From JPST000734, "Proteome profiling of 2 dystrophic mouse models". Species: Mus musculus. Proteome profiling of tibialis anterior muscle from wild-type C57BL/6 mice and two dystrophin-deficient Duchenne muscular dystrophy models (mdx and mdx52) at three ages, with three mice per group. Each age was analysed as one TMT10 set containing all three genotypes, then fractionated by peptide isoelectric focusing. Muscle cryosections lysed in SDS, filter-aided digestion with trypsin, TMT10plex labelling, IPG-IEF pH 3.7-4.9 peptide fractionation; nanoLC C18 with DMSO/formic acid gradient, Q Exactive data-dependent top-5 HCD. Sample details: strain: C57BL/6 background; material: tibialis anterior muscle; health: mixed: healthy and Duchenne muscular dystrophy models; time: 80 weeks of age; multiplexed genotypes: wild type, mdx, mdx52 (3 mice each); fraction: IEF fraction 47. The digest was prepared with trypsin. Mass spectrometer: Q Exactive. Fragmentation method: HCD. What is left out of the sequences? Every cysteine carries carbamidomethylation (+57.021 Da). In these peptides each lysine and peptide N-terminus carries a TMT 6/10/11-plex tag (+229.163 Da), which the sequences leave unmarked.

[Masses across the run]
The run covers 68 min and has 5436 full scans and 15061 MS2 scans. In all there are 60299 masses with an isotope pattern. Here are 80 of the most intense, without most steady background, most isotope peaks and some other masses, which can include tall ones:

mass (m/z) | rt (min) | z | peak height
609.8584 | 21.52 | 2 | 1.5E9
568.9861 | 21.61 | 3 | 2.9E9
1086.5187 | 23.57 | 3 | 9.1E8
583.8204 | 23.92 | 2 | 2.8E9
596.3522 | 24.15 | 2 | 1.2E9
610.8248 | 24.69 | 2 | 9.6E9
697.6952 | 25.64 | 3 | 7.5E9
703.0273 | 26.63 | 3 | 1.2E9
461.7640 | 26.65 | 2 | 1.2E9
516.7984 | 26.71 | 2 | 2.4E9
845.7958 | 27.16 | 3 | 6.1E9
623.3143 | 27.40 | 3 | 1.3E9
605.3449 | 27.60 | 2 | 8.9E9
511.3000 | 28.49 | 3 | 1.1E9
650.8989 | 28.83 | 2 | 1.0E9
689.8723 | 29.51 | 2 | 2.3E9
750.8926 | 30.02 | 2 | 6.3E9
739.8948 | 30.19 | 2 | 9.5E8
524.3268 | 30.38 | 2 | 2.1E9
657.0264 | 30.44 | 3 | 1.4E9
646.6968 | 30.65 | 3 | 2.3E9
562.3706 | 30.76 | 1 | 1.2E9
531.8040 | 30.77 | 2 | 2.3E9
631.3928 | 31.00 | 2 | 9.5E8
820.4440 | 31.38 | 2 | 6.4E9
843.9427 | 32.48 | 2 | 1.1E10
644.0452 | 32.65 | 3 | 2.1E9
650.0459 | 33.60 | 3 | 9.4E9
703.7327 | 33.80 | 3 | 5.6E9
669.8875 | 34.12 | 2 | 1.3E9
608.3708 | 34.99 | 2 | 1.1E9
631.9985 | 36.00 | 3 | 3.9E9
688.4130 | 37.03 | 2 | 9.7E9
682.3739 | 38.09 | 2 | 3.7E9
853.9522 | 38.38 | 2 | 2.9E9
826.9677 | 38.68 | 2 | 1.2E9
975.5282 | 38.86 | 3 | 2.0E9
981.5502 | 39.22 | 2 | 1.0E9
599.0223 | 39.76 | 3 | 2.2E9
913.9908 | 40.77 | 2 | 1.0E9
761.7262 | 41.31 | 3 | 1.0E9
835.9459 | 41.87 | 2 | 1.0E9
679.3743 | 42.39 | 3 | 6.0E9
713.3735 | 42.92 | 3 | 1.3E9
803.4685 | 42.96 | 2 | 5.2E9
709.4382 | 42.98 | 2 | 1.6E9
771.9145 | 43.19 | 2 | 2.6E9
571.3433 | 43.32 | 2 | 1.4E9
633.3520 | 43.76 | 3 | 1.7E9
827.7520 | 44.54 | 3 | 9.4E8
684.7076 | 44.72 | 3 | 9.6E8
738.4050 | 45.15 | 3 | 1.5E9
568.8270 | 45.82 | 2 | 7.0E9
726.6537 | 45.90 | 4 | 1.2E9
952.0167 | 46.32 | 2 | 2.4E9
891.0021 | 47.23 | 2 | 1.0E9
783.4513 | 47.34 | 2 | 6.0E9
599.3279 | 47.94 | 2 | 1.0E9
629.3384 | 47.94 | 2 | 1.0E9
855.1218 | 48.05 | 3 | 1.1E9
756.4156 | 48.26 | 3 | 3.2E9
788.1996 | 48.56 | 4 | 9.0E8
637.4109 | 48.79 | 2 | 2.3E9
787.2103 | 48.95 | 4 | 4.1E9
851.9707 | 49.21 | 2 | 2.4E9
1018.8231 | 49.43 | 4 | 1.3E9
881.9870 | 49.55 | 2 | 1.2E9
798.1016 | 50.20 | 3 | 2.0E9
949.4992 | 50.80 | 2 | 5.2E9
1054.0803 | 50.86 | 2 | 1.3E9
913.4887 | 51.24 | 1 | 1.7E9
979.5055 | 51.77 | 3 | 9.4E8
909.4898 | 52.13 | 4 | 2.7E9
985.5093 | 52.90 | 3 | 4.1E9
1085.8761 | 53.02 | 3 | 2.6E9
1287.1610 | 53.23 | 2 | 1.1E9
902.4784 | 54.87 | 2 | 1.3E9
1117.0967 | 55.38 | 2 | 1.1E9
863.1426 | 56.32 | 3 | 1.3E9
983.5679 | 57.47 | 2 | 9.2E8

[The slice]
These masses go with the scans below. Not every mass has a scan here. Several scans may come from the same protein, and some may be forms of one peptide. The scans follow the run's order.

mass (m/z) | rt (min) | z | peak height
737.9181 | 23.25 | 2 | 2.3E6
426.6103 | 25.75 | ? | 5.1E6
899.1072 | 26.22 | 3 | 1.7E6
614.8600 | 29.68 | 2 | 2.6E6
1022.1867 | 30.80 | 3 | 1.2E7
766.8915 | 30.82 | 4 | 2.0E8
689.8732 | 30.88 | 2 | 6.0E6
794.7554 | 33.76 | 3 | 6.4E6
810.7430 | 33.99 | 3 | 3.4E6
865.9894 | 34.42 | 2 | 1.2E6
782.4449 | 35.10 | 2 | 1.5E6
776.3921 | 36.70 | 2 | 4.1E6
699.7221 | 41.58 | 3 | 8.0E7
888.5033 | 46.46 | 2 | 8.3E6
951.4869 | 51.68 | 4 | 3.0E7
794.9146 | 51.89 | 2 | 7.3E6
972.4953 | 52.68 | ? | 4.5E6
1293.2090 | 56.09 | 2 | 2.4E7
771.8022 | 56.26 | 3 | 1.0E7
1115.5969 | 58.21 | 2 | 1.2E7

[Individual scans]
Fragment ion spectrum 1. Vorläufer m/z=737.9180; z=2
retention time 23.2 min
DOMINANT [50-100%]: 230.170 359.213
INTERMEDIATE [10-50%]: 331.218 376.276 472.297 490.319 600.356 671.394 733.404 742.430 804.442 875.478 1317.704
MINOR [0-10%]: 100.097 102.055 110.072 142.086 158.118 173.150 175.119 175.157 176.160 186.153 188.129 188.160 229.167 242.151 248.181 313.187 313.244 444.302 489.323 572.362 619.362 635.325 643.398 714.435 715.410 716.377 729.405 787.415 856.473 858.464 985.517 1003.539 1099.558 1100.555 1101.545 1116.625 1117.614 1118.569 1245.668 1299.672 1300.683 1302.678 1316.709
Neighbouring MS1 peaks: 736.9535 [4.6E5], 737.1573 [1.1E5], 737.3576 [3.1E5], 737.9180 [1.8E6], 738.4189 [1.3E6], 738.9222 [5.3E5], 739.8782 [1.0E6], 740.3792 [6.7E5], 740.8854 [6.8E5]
Annotated peaks: 102.055 is immonium E | 230.170 is whole tag | 242.151 is internal LQ | 313.187 is internal LQA | 331.218 is a1 | 359.213 is b1 | 376.276 is y1 | 444.302 is a2 | 472.297 is b2 | 490.319 is y2 | 572.362 is a3 | 600.356 is b3 | 619.362 is y3 | 643.398 is a4 | 671.394 is b4 | 714.435 is a5 | 716.377 is y4-17 | 729.405 is prec-17^2 | 733.404 is y4 | 742.430 is b5 | 787.415 is y5-17 | 804.442 is y5 | 856.473 is b6 | 875.478 is y6 | 985.517 is b7 | 1003.539 is y7 | 1099.558 is b8 | 1100.555 is b8 M+1 | 1116.625 is y8
Match: ELQAANENK [0.99]
Source protein: Switch-associated protein 70 (Swap70, Q6A028)

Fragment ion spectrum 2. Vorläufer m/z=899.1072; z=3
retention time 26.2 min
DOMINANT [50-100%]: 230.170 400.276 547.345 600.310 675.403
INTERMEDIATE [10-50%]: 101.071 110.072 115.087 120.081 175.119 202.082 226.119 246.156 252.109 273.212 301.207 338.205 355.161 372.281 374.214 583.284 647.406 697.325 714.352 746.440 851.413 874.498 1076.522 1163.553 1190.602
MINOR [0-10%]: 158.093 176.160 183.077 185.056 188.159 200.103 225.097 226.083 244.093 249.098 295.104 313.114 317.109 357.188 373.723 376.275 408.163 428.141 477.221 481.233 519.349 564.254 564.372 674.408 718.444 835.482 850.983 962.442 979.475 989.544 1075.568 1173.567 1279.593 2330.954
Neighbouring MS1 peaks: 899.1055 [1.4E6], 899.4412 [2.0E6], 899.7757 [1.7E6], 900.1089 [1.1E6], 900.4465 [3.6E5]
Annotated peaks: 101.071 is immonium Q | 110.072 is immonium H | 120.081 is immonium F | 158.093 is y1-17 | 175.119 is y1 | 200.103 is internal QA | 202.082 is internal NS | 226.119 is internal PQ | 230.170 is whole tag | 244.093 is internal QD | 246.156 is y2 | 252.109 is internal HN | 273.212 is a1 | 301.207 is b1 | 317.109 is internal NSD | 355.161 is internal PEQ | 357.188 is y3-17 | 372.281 is a2 | 374.214 is y3 | 400.276 is b2 | 477.221 is internal PQHN | 481.233 is y8-18^2 | 519.349 is a3 | 547.345 is b3 | 583.284 is y5-17 | 600.310 is y5 | 647.406 is a4 | 675.403 is b4 | 697.325 is y6-17 | 714.352 is y6 | 718.444 is a5 | 746.440 is b5 | 851.413 is y7 | 874.498 is b6 | 962.442 is y8-17 | 979.475 is y8 | 1075.568 is b8 | 1076.522 is y9 | 1163.553 is y10 | 1173.567 is b9-17 | 1190.602 is b9
Match: AVFQAQNSDVQDSPQHNPEQAR [0.99]
Source protein: Myotilin (Myot, Q9JIF9)

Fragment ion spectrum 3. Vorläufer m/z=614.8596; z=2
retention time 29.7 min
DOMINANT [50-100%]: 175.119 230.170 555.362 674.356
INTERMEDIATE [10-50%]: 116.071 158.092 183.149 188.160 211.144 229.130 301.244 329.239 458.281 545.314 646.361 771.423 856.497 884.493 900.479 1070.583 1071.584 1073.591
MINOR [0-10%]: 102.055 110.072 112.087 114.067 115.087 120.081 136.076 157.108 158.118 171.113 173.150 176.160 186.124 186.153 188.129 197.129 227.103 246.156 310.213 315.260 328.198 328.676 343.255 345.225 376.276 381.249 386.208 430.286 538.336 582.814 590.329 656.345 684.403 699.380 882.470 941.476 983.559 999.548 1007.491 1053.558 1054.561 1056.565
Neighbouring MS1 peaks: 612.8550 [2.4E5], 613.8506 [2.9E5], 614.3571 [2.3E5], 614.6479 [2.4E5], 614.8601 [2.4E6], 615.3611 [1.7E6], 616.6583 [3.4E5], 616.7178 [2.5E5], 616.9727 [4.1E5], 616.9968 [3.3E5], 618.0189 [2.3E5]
Annotated peaks: 102.055 is immonium E | 112.087 is immonium R-17 | 157.108 is y1-18 | 158.092 is y1-17 | 171.113 is internal VA | 175.119 is y1 | 183.149 is internal PI-28 | 211.144 is internal PI | 227.103 is internal EP | 229.130 is y2-17 | 230.170 is whole tag | 246.156 is y2 | 301.244 is a1 | 310.213 is internal PIV | 328.198 is y3-17 | 329.239 is b1 | 345.225 is y3 | 381.249 is internal PIVA | 430.286 is a2 | 458.281 is b2 | 538.336 is y5-17 | 545.314 is b3 | 555.362 is y5 | 646.361 is a4 | 656.345 is b4-18 | 674.356 is b4 | 684.403 is y6 | 856.497 is a6 | 882.470 is y8-18 | 884.493 is b6 | 900.479 is y8 | 983.559 is b7
Match: VESEPIVAR [0.99]
Source protein: Titin (Ttn, A2ASS6)

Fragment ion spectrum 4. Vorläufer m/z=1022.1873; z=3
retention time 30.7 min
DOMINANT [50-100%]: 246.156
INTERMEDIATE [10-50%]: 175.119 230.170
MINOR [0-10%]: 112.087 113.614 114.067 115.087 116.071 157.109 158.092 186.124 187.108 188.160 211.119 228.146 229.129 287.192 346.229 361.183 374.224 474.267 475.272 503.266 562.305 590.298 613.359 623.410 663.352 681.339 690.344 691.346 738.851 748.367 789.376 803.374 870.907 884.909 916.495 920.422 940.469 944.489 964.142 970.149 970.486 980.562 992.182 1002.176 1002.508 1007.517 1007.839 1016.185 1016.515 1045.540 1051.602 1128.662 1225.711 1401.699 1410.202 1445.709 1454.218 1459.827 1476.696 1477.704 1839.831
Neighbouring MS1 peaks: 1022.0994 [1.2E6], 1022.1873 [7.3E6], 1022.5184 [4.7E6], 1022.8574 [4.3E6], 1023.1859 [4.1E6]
Annotated peaks: 112.087 is immonium R-17 | 157.109 is y1-18 | 158.092 is y1-17 | 175.119 is y1 | 228.146 is y2-18 | 229.129 is y2-17 | 230.170 is whole tag | 246.156 is y2 | 287.192 is b1 | 346.229 is a2 | 361.183 is y3 | 374.224 is b2 | 474.267 is y4 | 475.272 is a3 | 503.266 is b3 | 562.305 is a4 | 590.298 is b4 | 613.359 is y9^2 | 623.410 is internal APPK | 663.352 is a5 | 681.339 is b11^2 | 691.346 is b5 | 738.851 is b12^2 | 748.367 is b6 | 803.374 is b13^2 | 884.909 is b14^2 | 916.495 is a8 | 920.422 is b15^2 | 944.489 is b8 | 1016.185 is prec-18^3 | 1016.515 is prec-17^3 | 1045.540 is b9 | 1128.662 is y8 | 1225.711 is y9 | 1401.699 is b22-17^2 | 1410.202 is b22^2 | 1445.709 is b23^2 | 1476.696 is b12 | 1477.704 is b12 M+1 | 1839.831 is b15
Match: GSESTGPVTCRDEYAPPKAELDAR [0.99]
Source protein: Titin (Ttn, A2ASS6)

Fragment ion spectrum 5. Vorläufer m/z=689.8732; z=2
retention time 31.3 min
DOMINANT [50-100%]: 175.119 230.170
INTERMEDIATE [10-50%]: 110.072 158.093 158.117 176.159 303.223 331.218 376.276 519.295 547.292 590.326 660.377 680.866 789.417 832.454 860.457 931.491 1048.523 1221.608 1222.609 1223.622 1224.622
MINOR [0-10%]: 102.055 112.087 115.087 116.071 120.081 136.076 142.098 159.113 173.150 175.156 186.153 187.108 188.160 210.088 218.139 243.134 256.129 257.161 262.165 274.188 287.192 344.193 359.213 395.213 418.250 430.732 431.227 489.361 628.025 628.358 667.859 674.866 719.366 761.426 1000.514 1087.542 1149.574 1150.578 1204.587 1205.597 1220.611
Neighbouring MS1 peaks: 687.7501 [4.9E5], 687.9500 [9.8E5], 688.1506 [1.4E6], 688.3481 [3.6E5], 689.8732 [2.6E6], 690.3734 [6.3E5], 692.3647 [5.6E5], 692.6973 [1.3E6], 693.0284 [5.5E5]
Annotated peaks: 102.055 is immonium E | 112.087 is immonium R-17 | 158.093 is y1-17 | 159.113 is internal SV-28 | 175.119 is y1 | 187.108 is internal SV | 230.170 is whole tag | 243.134 is internal EL | 257.161 is y2-17 | 274.188 is y2 | 303.223 is a1 | 331.218 is b1 | 344.193 is y3-17 | 418.250 is b2 | 431.227 is y4-17 | 547.292 is b3 | 590.326 is y6 | 660.377 is b4 | 680.866 is prec-18^2 | 719.366 is y7 | 761.426 is a5 | 789.417 is b5 | 832.454 is y8 | 860.457 is b6 | 931.491 is b7 | 1000.514 is b8-18 | 1048.523 is y10 | 1087.542 is b9-18
Match: TSELEAASSVR [0.99]
Source protein: Titin (Ttn, A2ASS6)

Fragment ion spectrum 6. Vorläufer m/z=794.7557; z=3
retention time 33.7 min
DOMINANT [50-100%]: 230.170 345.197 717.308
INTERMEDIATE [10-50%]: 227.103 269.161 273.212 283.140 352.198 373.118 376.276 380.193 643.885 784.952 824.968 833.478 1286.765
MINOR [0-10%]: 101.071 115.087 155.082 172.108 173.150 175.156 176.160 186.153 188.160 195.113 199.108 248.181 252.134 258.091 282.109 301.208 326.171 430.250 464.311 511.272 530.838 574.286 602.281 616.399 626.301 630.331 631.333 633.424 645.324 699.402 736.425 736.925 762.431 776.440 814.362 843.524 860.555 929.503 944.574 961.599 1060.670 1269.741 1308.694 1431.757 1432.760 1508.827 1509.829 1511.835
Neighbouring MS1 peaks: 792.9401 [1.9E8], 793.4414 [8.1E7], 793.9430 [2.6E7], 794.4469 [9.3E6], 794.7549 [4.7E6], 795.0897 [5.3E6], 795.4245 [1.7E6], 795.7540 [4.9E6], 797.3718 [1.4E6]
Annotated peaks: 101.071 is immonium Q | 155.082 is internal PG | 195.113 is internal PP | 199.108 is internal PE-28 | 227.103 is internal PE | 230.170 is whole tag | 252.134 is internal PPG | 258.091 is internal PC | 283.140 is internal PGQ | 326.171 is internal PEV | 345.197 is b1 | 373.118 is internal PCD | 376.276 is y1 | 380.193 is internal PPGQ | 530.838 is y7^2 | 574.286 is a3 | 602.281 is b3 | 616.399 is y3-17 | 633.424 is y3 | 643.885 is y9^2 | 699.402 is y10-17^2 | 717.308 is b4 | 736.425 is y11^2 | 736.925 is y11^2 M+1 | 776.440 is y12-17^2 | 784.952 is y12^2 | 814.362 is b5 | 824.968 is y13-17^2 | 833.478 is y13^2 | 843.524 is y5-17 | 860.555 is y5 | 944.574 is y6-17 | 961.599 is y6 | 1060.670 is y7 | 1269.741 is y9-17 | 1286.765 is y9
Match: DPCDPPGQPEVTNITRK [0.99]
Source protein: Titin (Ttn, A2ASS6)

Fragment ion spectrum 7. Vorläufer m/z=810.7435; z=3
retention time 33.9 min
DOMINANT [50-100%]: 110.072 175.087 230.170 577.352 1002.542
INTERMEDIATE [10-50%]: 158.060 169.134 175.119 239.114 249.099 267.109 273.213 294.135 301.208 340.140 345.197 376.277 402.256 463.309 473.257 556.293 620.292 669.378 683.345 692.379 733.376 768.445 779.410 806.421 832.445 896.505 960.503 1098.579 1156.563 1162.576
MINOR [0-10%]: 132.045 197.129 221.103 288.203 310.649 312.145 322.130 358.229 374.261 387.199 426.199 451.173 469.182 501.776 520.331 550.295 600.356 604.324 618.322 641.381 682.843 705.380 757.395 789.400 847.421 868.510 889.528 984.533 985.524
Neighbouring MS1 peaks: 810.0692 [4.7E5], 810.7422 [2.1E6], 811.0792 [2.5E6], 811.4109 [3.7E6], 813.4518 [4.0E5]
Annotated peaks: 110.072 is immonium H | 169.134 is internal PV-28 | 197.129 is internal PV | 230.170 is whole tag | 239.114 is internal HE-28 | 249.099 is internal HE-18 | 267.109 is internal HE | 312.145 is internal W(+15.99)H-28 | 340.140 is internal W(+15.99)H | 345.197 is b1 | 376.277 is y1 | 426.199 is internal PVND | 451.173 is internal W(+15.99)HE-18 | 463.309 is y2 | 469.182 is internal W(+15.99)HE | 473.257 is b2 | 501.776 is y8^2 | 520.331 is y3 | 556.293 is b3-64 | 577.352 is y4 | 620.292 is b3 | 669.378 is b4-64 | 692.379 is y5 | 705.380 is a4 | 733.376 is b4 | 768.445 is b5-64 | 789.400 is y6-17 | 806.421 is y6 | 832.445 is b5 | 896.505 is b6-64 | 960.503 is b6 | 984.533 is y8-18 | 985.524 is y8-17 | 1002.542 is y8 | 1098.579 is b7-64 | 1162.576 is b7
Match: DQM(+15.99)LVQW(+15.99)HEPVNDGGSK [0.90]
Source protein: Titin (Ttn, A2ASS6)

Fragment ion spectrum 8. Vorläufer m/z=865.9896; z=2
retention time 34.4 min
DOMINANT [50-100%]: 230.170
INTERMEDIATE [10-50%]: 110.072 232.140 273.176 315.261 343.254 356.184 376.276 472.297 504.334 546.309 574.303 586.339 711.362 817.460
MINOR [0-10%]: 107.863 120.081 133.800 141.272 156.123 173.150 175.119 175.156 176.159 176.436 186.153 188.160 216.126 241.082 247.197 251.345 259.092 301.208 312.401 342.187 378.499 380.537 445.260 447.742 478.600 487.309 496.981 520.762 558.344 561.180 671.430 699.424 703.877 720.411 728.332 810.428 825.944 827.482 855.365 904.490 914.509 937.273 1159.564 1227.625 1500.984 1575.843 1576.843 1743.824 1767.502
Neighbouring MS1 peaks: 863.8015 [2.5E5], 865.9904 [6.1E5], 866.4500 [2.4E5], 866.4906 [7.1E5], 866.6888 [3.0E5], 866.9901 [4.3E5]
Annotated peaks: 230.170 is whole tag | 315.261 is a1 | 343.254 is b1 | 376.276 is y1 | 472.297 is b2 | 487.309 is y2-17 | 504.334 is y2 | 558.344 is a3 | 586.339 is b3 | 671.430 is a4 | 699.424 is b4 | 720.411 is y4 | 817.460 is y5 | 827.482 is b5 | 904.490 is y6 | 914.509 is b6
Match: LENIQSPSEQK [0.99]
Source protein: A-kinase anchor protein 6 (Akap6, Q2VEB4)

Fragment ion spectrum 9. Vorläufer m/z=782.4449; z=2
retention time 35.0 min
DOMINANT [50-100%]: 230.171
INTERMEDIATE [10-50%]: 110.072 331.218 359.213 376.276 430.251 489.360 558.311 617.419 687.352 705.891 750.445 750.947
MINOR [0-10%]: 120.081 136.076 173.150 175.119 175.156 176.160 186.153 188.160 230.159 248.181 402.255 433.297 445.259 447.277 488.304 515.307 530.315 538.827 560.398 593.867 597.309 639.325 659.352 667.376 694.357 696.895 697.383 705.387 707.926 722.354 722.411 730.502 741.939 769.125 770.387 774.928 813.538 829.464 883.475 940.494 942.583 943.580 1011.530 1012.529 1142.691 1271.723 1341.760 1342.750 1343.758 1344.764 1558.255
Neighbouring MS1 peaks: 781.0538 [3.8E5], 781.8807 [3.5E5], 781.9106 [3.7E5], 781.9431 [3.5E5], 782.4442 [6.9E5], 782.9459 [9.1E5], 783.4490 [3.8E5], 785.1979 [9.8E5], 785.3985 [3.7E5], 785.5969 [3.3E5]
Annotated peaks: 230.171 is whole tag | 331.218 is a1 | 359.213 is b1 | 376.276 is y1 | 402.255 is a2 | 430.251 is b2 | 489.360 is y2 | 530.315 is a3 | 558.311 is b3 | 560.398 is y3 | 617.419 is y4 | 659.352 is a4 | 687.352 is b4 | 730.502 is y5 | 750.445 is prec-64^2 | 750.947 is prec-64^2 M+1 | 770.387 is b5-64 | 813.538 is y6-64 | 883.475 is b6-64 | 940.494 is b7-64 | 942.583 is y7-64 | 943.580 is y7-64 M+1 | 1011.530 is b8-64 | 1012.529 is b8-64 M+1
Match: EAQEM(+15.99)IGALK [0.99]
Source protein: Cytospin-A (Specc1l, Q2KN98)

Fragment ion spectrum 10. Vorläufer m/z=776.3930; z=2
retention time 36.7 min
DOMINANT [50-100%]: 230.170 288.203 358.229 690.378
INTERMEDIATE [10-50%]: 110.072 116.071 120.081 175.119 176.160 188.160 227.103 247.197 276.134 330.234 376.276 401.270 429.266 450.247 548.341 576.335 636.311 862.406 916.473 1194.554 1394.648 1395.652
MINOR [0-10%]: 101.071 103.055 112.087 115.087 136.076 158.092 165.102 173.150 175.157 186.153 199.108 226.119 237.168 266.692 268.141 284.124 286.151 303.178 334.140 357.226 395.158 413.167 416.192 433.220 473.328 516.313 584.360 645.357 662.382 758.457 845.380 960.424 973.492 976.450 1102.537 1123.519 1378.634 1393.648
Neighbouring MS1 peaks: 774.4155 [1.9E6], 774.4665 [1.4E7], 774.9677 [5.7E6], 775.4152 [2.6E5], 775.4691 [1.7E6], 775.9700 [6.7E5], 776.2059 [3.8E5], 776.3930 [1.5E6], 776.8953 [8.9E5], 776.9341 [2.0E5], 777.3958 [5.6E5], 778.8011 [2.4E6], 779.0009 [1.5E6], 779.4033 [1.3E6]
Annotated peaks: 101.071 is immonium Q | 112.087 is immonium R-17 | 120.081 is immonium F | 158.092 is y1-17 | 175.119 is y1 | 199.108 is internal PE-28 | 227.103 is internal PE | 230.170 is whole tag | 276.134 is internal FQ | 284.124 is internal PEG | 286.151 is y2-17 | 303.178 is y2 | 330.234 is a1 | 334.140 is internal GEF | 358.229 is b1 | 401.270 is a2 | 413.167 is internal PEGE | 429.266 is b2 | 433.220 is y3-17 | 450.247 is y3 | 548.341 is a3 | 576.335 is b3 | 636.311 is y5 | 662.382 is a4 | 690.378 is b4 | 845.380 is y7-17 | 862.406 is y7 | 916.473 is b6 | 973.492 is b7 | 976.450 is y8 | 1102.537 is b8 | 1123.519 is y9 | 1194.554 is y10
Match: QAFNPEGEFQR [0.99]
Source protein: Myotilin (Myot, Q9JIF9)

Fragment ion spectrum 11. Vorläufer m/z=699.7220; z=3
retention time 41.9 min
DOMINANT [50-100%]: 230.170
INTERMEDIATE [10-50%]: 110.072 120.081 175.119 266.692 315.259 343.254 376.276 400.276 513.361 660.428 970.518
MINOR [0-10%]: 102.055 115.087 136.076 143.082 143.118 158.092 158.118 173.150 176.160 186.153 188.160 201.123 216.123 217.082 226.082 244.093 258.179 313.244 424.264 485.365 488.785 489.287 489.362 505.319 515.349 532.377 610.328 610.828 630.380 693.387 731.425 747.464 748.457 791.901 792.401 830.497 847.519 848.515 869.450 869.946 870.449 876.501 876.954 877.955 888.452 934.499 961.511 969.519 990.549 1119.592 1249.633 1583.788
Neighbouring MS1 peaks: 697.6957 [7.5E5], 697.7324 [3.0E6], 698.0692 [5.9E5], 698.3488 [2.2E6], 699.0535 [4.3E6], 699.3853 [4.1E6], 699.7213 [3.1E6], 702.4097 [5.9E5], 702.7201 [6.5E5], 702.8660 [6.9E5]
Annotated peaks: 120.081 is immonium F | 136.076 is immonium Y | 158.092 is y1-17 | 175.119 is y1 | 230.170 is whole tag | 258.179 is y4^2 | 315.259 is a1 | 343.254 is b1 | 489.287 is y7^2 | 515.349 is y4 | 610.828 is y9^2 | 791.901 is b11^2 | 792.401 is b11^2 M+1 | 830.497 is y6 | 869.450 is y14-17^2 | 869.946 is y14-17^2 M+1 | 870.449 is y14-17^2 M+2 | 877.955 is y14^2 | 1249.633 is b9-18
Match: LAYGSRQDFLW(+15.99)RLAR [0.40]
Source protein: Regulator of microtubule dynamics protein 3 (Rmdn3, Q3UJU9), if the peptide is right

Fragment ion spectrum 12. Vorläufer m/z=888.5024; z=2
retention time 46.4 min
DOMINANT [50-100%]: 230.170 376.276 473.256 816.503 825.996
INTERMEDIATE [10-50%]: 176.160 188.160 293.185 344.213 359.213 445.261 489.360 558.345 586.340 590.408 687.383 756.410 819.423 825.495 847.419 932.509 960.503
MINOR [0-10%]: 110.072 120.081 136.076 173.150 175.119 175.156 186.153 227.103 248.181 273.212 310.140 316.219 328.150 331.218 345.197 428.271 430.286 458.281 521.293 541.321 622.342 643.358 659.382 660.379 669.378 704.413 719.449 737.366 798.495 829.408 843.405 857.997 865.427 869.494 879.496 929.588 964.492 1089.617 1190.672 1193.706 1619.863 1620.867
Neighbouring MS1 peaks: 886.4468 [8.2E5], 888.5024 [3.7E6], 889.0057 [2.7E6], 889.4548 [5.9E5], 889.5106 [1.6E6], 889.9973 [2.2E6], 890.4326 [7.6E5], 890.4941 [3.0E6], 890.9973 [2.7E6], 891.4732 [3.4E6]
Annotated peaks: 227.103 is internal PE | 230.170 is whole tag | 310.140 is internal PET-18 | 316.219 is a1 | 328.150 is internal PET | 344.213 is b1 | 376.276 is y1 | 445.261 is a2 | 473.256 is b2 | 489.360 is y2 | 558.345 is a3 | 586.340 is b3 | 590.408 is y3 | 669.378 is b4-18 | 687.383 is b4 | 719.449 is y4 | 798.495 is y5-18 | 816.503 is y5 | 819.423 is a5 | 829.408 is b5-18 | 847.419 is b5 | 879.496 is prec-18^2 | 929.588 is y6 | 932.509 is a6 | 960.503 is b6 | 1089.617 is y7 | 1190.672 is y8
Match: NEITCLPETIK [0.99]
Source protein: Leucine-rich repeat-containing protein 39 (Lrrc39, Q8BGI7)

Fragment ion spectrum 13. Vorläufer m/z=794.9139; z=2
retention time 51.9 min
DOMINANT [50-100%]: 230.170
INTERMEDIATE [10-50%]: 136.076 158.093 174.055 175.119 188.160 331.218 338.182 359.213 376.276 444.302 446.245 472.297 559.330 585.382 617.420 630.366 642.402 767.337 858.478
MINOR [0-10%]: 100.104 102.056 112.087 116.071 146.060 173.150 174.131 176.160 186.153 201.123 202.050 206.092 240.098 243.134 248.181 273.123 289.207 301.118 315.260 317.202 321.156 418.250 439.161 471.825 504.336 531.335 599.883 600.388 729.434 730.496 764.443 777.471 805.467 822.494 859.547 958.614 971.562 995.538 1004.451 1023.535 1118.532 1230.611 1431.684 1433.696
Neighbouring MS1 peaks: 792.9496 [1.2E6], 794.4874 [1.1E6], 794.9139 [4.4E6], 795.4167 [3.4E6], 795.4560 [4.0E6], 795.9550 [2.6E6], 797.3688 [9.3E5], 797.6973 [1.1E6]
Annotated peaks: 102.056 is immonium E | 112.087 is immonium R-17 | 136.076 is immonium Y | 158.093 is y1-17 | 175.119 is y1 | 230.170 is whole tag | 321.156 is y2-17 | 331.218 is a1 | 338.182 is y2 | 359.213 is b1 | 439.161 is internal GYW(+31.99) | 444.302 is a2 | 472.297 is b2 | 585.382 is b3 | 642.402 is b4 | 767.337 is y5-17 | 777.471 is a5 | 805.467 is b5 | 995.538 is a6 | 1004.451 is y7 | 1023.535 is b6 | 1230.611 is y9
Match: EILGYW(+31.99)VEYR [0.90]
Source protein: Titin (Ttn, A2ASS6)

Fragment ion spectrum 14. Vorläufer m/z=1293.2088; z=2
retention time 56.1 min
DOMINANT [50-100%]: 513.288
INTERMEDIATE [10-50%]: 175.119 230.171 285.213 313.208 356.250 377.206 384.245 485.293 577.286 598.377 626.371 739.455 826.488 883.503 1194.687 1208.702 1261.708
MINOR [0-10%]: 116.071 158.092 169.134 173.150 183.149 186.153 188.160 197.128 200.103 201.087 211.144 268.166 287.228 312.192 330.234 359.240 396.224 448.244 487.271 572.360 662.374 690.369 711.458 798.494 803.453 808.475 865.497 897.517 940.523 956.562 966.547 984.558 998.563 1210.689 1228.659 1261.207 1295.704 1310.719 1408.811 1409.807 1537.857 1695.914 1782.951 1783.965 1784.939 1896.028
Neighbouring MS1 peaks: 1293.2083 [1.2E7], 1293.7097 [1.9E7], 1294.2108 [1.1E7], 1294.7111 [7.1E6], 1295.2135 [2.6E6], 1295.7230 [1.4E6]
Annotated peaks: 158.092 is y1-17 | 175.119 is y1 | 230.171 is whole tag | 359.240 is y3 | 377.206 is b1 | 384.245 is b2-64 | 448.244 is b2 | 513.288 is b3-64 | 577.286 is b3 | 626.371 is b4-64 | 662.374 is a4 | 690.369 is b4 | 739.455 is b5-64 | 803.453 is b5 | 826.488 is b6-64 | 883.503 is b7-64 | 897.517 is y8 | 984.558 is b8-64 | 998.563 is y9 | 1208.702 is y11 | 1261.207 is prec-64^2 | 1261.708 is prec-64^2 M+1 | 1408.811 is y13 | 1409.807 is y13 M+1 | 1537.857 is y14 | 1695.914 is y16 | 1782.951 is y17 | 1783.965 is y17 M+1 | 1896.028 is y18
Match: M(+15.99)AEILSGTETVPLTPVAQE(+14.02)ALR [0.70]
Source protein: Titin (Ttn, A2ASS6), if the peptide is right

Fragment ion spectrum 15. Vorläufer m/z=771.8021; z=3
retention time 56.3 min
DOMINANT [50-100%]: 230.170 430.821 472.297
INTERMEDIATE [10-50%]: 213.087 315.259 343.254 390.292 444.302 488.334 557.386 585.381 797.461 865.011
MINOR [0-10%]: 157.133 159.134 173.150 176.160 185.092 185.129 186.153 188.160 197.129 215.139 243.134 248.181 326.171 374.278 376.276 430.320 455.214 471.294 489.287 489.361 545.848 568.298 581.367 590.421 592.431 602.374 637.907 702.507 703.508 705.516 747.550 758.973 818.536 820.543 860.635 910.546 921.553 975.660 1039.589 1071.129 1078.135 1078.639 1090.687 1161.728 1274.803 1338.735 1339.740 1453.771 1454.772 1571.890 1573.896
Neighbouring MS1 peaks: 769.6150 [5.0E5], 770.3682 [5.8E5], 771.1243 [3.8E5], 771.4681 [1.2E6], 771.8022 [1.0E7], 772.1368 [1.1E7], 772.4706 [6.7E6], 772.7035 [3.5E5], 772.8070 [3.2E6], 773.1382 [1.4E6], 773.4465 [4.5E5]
Annotated peaks: nothing assigned
Match: unidentified

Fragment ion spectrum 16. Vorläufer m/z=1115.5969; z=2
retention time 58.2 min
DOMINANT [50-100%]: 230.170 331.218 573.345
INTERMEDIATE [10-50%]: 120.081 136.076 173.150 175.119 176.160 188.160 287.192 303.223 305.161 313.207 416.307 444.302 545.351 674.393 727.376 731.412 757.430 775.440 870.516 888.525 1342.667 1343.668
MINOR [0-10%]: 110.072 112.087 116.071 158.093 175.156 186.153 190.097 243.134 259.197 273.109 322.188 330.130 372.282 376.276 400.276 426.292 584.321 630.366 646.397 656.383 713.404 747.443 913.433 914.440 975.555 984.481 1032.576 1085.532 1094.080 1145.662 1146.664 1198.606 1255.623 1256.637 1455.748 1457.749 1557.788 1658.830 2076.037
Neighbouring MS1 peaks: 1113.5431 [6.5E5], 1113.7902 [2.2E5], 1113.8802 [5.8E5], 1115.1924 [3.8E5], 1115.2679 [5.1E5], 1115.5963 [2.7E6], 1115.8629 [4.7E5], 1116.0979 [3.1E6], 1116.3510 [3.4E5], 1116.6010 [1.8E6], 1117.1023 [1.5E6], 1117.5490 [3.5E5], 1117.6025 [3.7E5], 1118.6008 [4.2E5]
Annotated peaks: 112.087 is immonium R-17 | 120.081 is immonium F | 136.076 is immonium Y | 158.093 is y1-17 | 175.119 is y1 | 230.170 is whole tag | 243.134 is internal LE | 273.109 is internal EE(+14.02) | 303.223 is a1 | 305.161 is y2-17 | 322.188 is y2 | 330.130 is internal GEE(+14.02) | 331.218 is b1 | 416.307 is a2 | 426.292 is b2-18 | 444.302 is b2 | 545.351 is a3 | 573.345 is b3 | 584.321 is y4 | 646.397 is a4 | 656.383 is b4-18 | 674.393 is b4 | 727.376 is y5 | 747.443 is a5 | 757.430 is b5-18 | 775.440 is b5 | 870.516 is b6-18 | 888.525 is b6 | 913.433 is y7 | 914.440 is y7 M+1 | 975.555 is b7 | 984.481 is y8 | 1032.576 is b8 | 1085.532 is y9 | 1145.662 is b9 | 1146.664 is b9 M+1 | 1198.606 is y10 | 1255.623 is y11 | 1256.637 is y11 M+1 | 1342.667 is y12 | 1343.668 is y12 M+1 | 1455.748 is y13
Match: TLETTISGLTAGEE(+14.02)YVFR [0.85]
Source protein: Titin (Ttn, A2ASS6)

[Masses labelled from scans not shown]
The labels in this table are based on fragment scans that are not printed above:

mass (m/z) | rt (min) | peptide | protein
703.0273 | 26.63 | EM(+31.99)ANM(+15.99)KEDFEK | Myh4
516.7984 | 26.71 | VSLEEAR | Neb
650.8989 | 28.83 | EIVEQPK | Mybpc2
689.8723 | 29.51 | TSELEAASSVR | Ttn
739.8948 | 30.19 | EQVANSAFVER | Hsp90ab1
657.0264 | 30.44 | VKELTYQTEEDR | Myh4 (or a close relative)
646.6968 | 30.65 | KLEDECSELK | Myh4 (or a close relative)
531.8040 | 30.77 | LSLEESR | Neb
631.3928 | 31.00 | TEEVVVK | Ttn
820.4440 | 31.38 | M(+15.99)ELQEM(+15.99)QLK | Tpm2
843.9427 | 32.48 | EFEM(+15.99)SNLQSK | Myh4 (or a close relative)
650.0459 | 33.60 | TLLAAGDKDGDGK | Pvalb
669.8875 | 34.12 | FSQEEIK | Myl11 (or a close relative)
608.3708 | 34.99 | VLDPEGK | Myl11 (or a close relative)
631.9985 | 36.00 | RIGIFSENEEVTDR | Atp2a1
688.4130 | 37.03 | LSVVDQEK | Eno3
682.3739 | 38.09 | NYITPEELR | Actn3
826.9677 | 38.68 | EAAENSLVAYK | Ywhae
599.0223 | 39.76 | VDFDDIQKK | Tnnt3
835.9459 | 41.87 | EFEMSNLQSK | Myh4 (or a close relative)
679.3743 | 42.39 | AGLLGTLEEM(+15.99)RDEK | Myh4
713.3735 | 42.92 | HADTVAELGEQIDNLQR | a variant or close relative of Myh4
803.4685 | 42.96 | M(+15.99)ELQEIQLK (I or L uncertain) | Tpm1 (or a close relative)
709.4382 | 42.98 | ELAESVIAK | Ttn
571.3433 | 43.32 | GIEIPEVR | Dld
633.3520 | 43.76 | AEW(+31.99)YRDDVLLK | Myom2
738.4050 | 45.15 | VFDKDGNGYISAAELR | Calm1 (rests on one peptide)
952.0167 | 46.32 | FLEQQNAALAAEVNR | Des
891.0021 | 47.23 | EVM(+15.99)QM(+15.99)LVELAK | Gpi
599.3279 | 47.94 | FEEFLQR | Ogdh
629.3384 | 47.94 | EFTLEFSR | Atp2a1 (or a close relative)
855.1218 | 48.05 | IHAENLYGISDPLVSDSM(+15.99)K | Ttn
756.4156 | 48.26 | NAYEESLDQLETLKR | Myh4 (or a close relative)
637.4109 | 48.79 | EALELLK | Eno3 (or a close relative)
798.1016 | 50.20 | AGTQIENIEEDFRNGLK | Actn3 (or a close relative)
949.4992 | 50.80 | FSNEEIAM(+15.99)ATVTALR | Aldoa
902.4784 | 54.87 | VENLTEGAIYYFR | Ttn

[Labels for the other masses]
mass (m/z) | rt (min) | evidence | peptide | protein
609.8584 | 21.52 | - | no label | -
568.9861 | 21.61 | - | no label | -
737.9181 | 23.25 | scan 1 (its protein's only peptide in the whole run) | ELQAANENK | Swap70 (rests on one peptide)
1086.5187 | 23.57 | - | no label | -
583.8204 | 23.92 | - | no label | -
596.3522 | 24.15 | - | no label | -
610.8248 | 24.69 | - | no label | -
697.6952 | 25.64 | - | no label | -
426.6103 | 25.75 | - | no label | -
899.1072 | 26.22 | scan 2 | AVFQAQNSDVQDSPQHNPEQAR | Myot
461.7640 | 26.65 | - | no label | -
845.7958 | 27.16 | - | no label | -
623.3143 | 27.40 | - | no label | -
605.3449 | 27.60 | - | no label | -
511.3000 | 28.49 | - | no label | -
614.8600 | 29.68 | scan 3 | VESEPIVAR | Ttn
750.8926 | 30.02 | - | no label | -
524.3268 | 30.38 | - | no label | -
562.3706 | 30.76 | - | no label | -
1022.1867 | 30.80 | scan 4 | GSESTGPVTCRDEYAPPKAELDAR | Ttn
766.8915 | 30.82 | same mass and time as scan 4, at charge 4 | GSESTGPVTCRDEYAPPKAELDAR | Ttn
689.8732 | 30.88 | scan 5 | TSELEAASSVR | Ttn
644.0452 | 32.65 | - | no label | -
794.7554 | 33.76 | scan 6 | DPCDPPGQPEVTNITRK | Ttn
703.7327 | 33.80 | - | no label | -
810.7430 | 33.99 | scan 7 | DQM(+15.99)LVQW(+15.99)HEPVNDGGSK | Ttn
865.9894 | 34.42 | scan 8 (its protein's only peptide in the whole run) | LENIQSPSEQK | Akap6 (rests on one peptide)
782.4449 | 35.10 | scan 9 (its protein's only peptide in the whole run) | EAQEM(+15.99)IGALK | Specc1l (rests on one peptide)
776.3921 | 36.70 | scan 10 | QAFNPEGEFQR | Myot
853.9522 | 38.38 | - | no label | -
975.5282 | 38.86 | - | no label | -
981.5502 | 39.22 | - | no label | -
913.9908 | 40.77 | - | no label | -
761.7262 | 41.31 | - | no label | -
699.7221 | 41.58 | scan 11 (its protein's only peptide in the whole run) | LAYGSRQDFLW(+15.99)RLAR (only a guess) | Rmdn3, if the peptide is right (rests on one peptide)
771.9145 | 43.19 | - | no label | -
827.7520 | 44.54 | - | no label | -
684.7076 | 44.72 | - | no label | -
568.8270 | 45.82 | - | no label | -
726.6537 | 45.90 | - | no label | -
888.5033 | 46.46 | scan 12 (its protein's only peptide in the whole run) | NEITCLPETIK | Lrrc39 (rests on one peptide)
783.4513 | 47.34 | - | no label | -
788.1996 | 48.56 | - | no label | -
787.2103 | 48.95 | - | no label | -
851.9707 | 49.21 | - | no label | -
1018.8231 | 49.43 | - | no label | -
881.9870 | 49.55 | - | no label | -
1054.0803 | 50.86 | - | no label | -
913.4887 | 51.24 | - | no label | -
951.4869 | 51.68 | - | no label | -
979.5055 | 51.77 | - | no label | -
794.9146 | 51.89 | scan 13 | EILGYW(+31.99)VEYR | Ttn
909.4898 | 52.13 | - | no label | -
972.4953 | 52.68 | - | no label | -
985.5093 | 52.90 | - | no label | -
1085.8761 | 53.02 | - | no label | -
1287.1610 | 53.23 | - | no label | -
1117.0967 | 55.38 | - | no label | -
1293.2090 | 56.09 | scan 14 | M(+15.99)AEILSGTETVPLTPVAQE(+14.02)ALR (uncertain) | Ttn, if the peptide is right
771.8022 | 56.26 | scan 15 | no label | -
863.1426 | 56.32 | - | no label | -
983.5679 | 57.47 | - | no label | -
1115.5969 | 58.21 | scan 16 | TLETTISGLTAGEE(+14.02)YVFR | Ttn

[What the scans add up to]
- Scans 2 and 10: 2 peptides of Myotilin (Myot, Q9JIF9). These scans cover residues 196-217 and 473-483 of its 496 residues.
- Scans 3, 4, 5, 6, 7, 13 and 16: 7 peptides of Titin (Ttn, A2ASS6). These scans cover residues 26308-26324, 27139-27156, 27472-27488, 30817-30840, 31015-31023, 32250-32259 and 34291-34301 of its 35213 residues. Scan 14 may belong here too.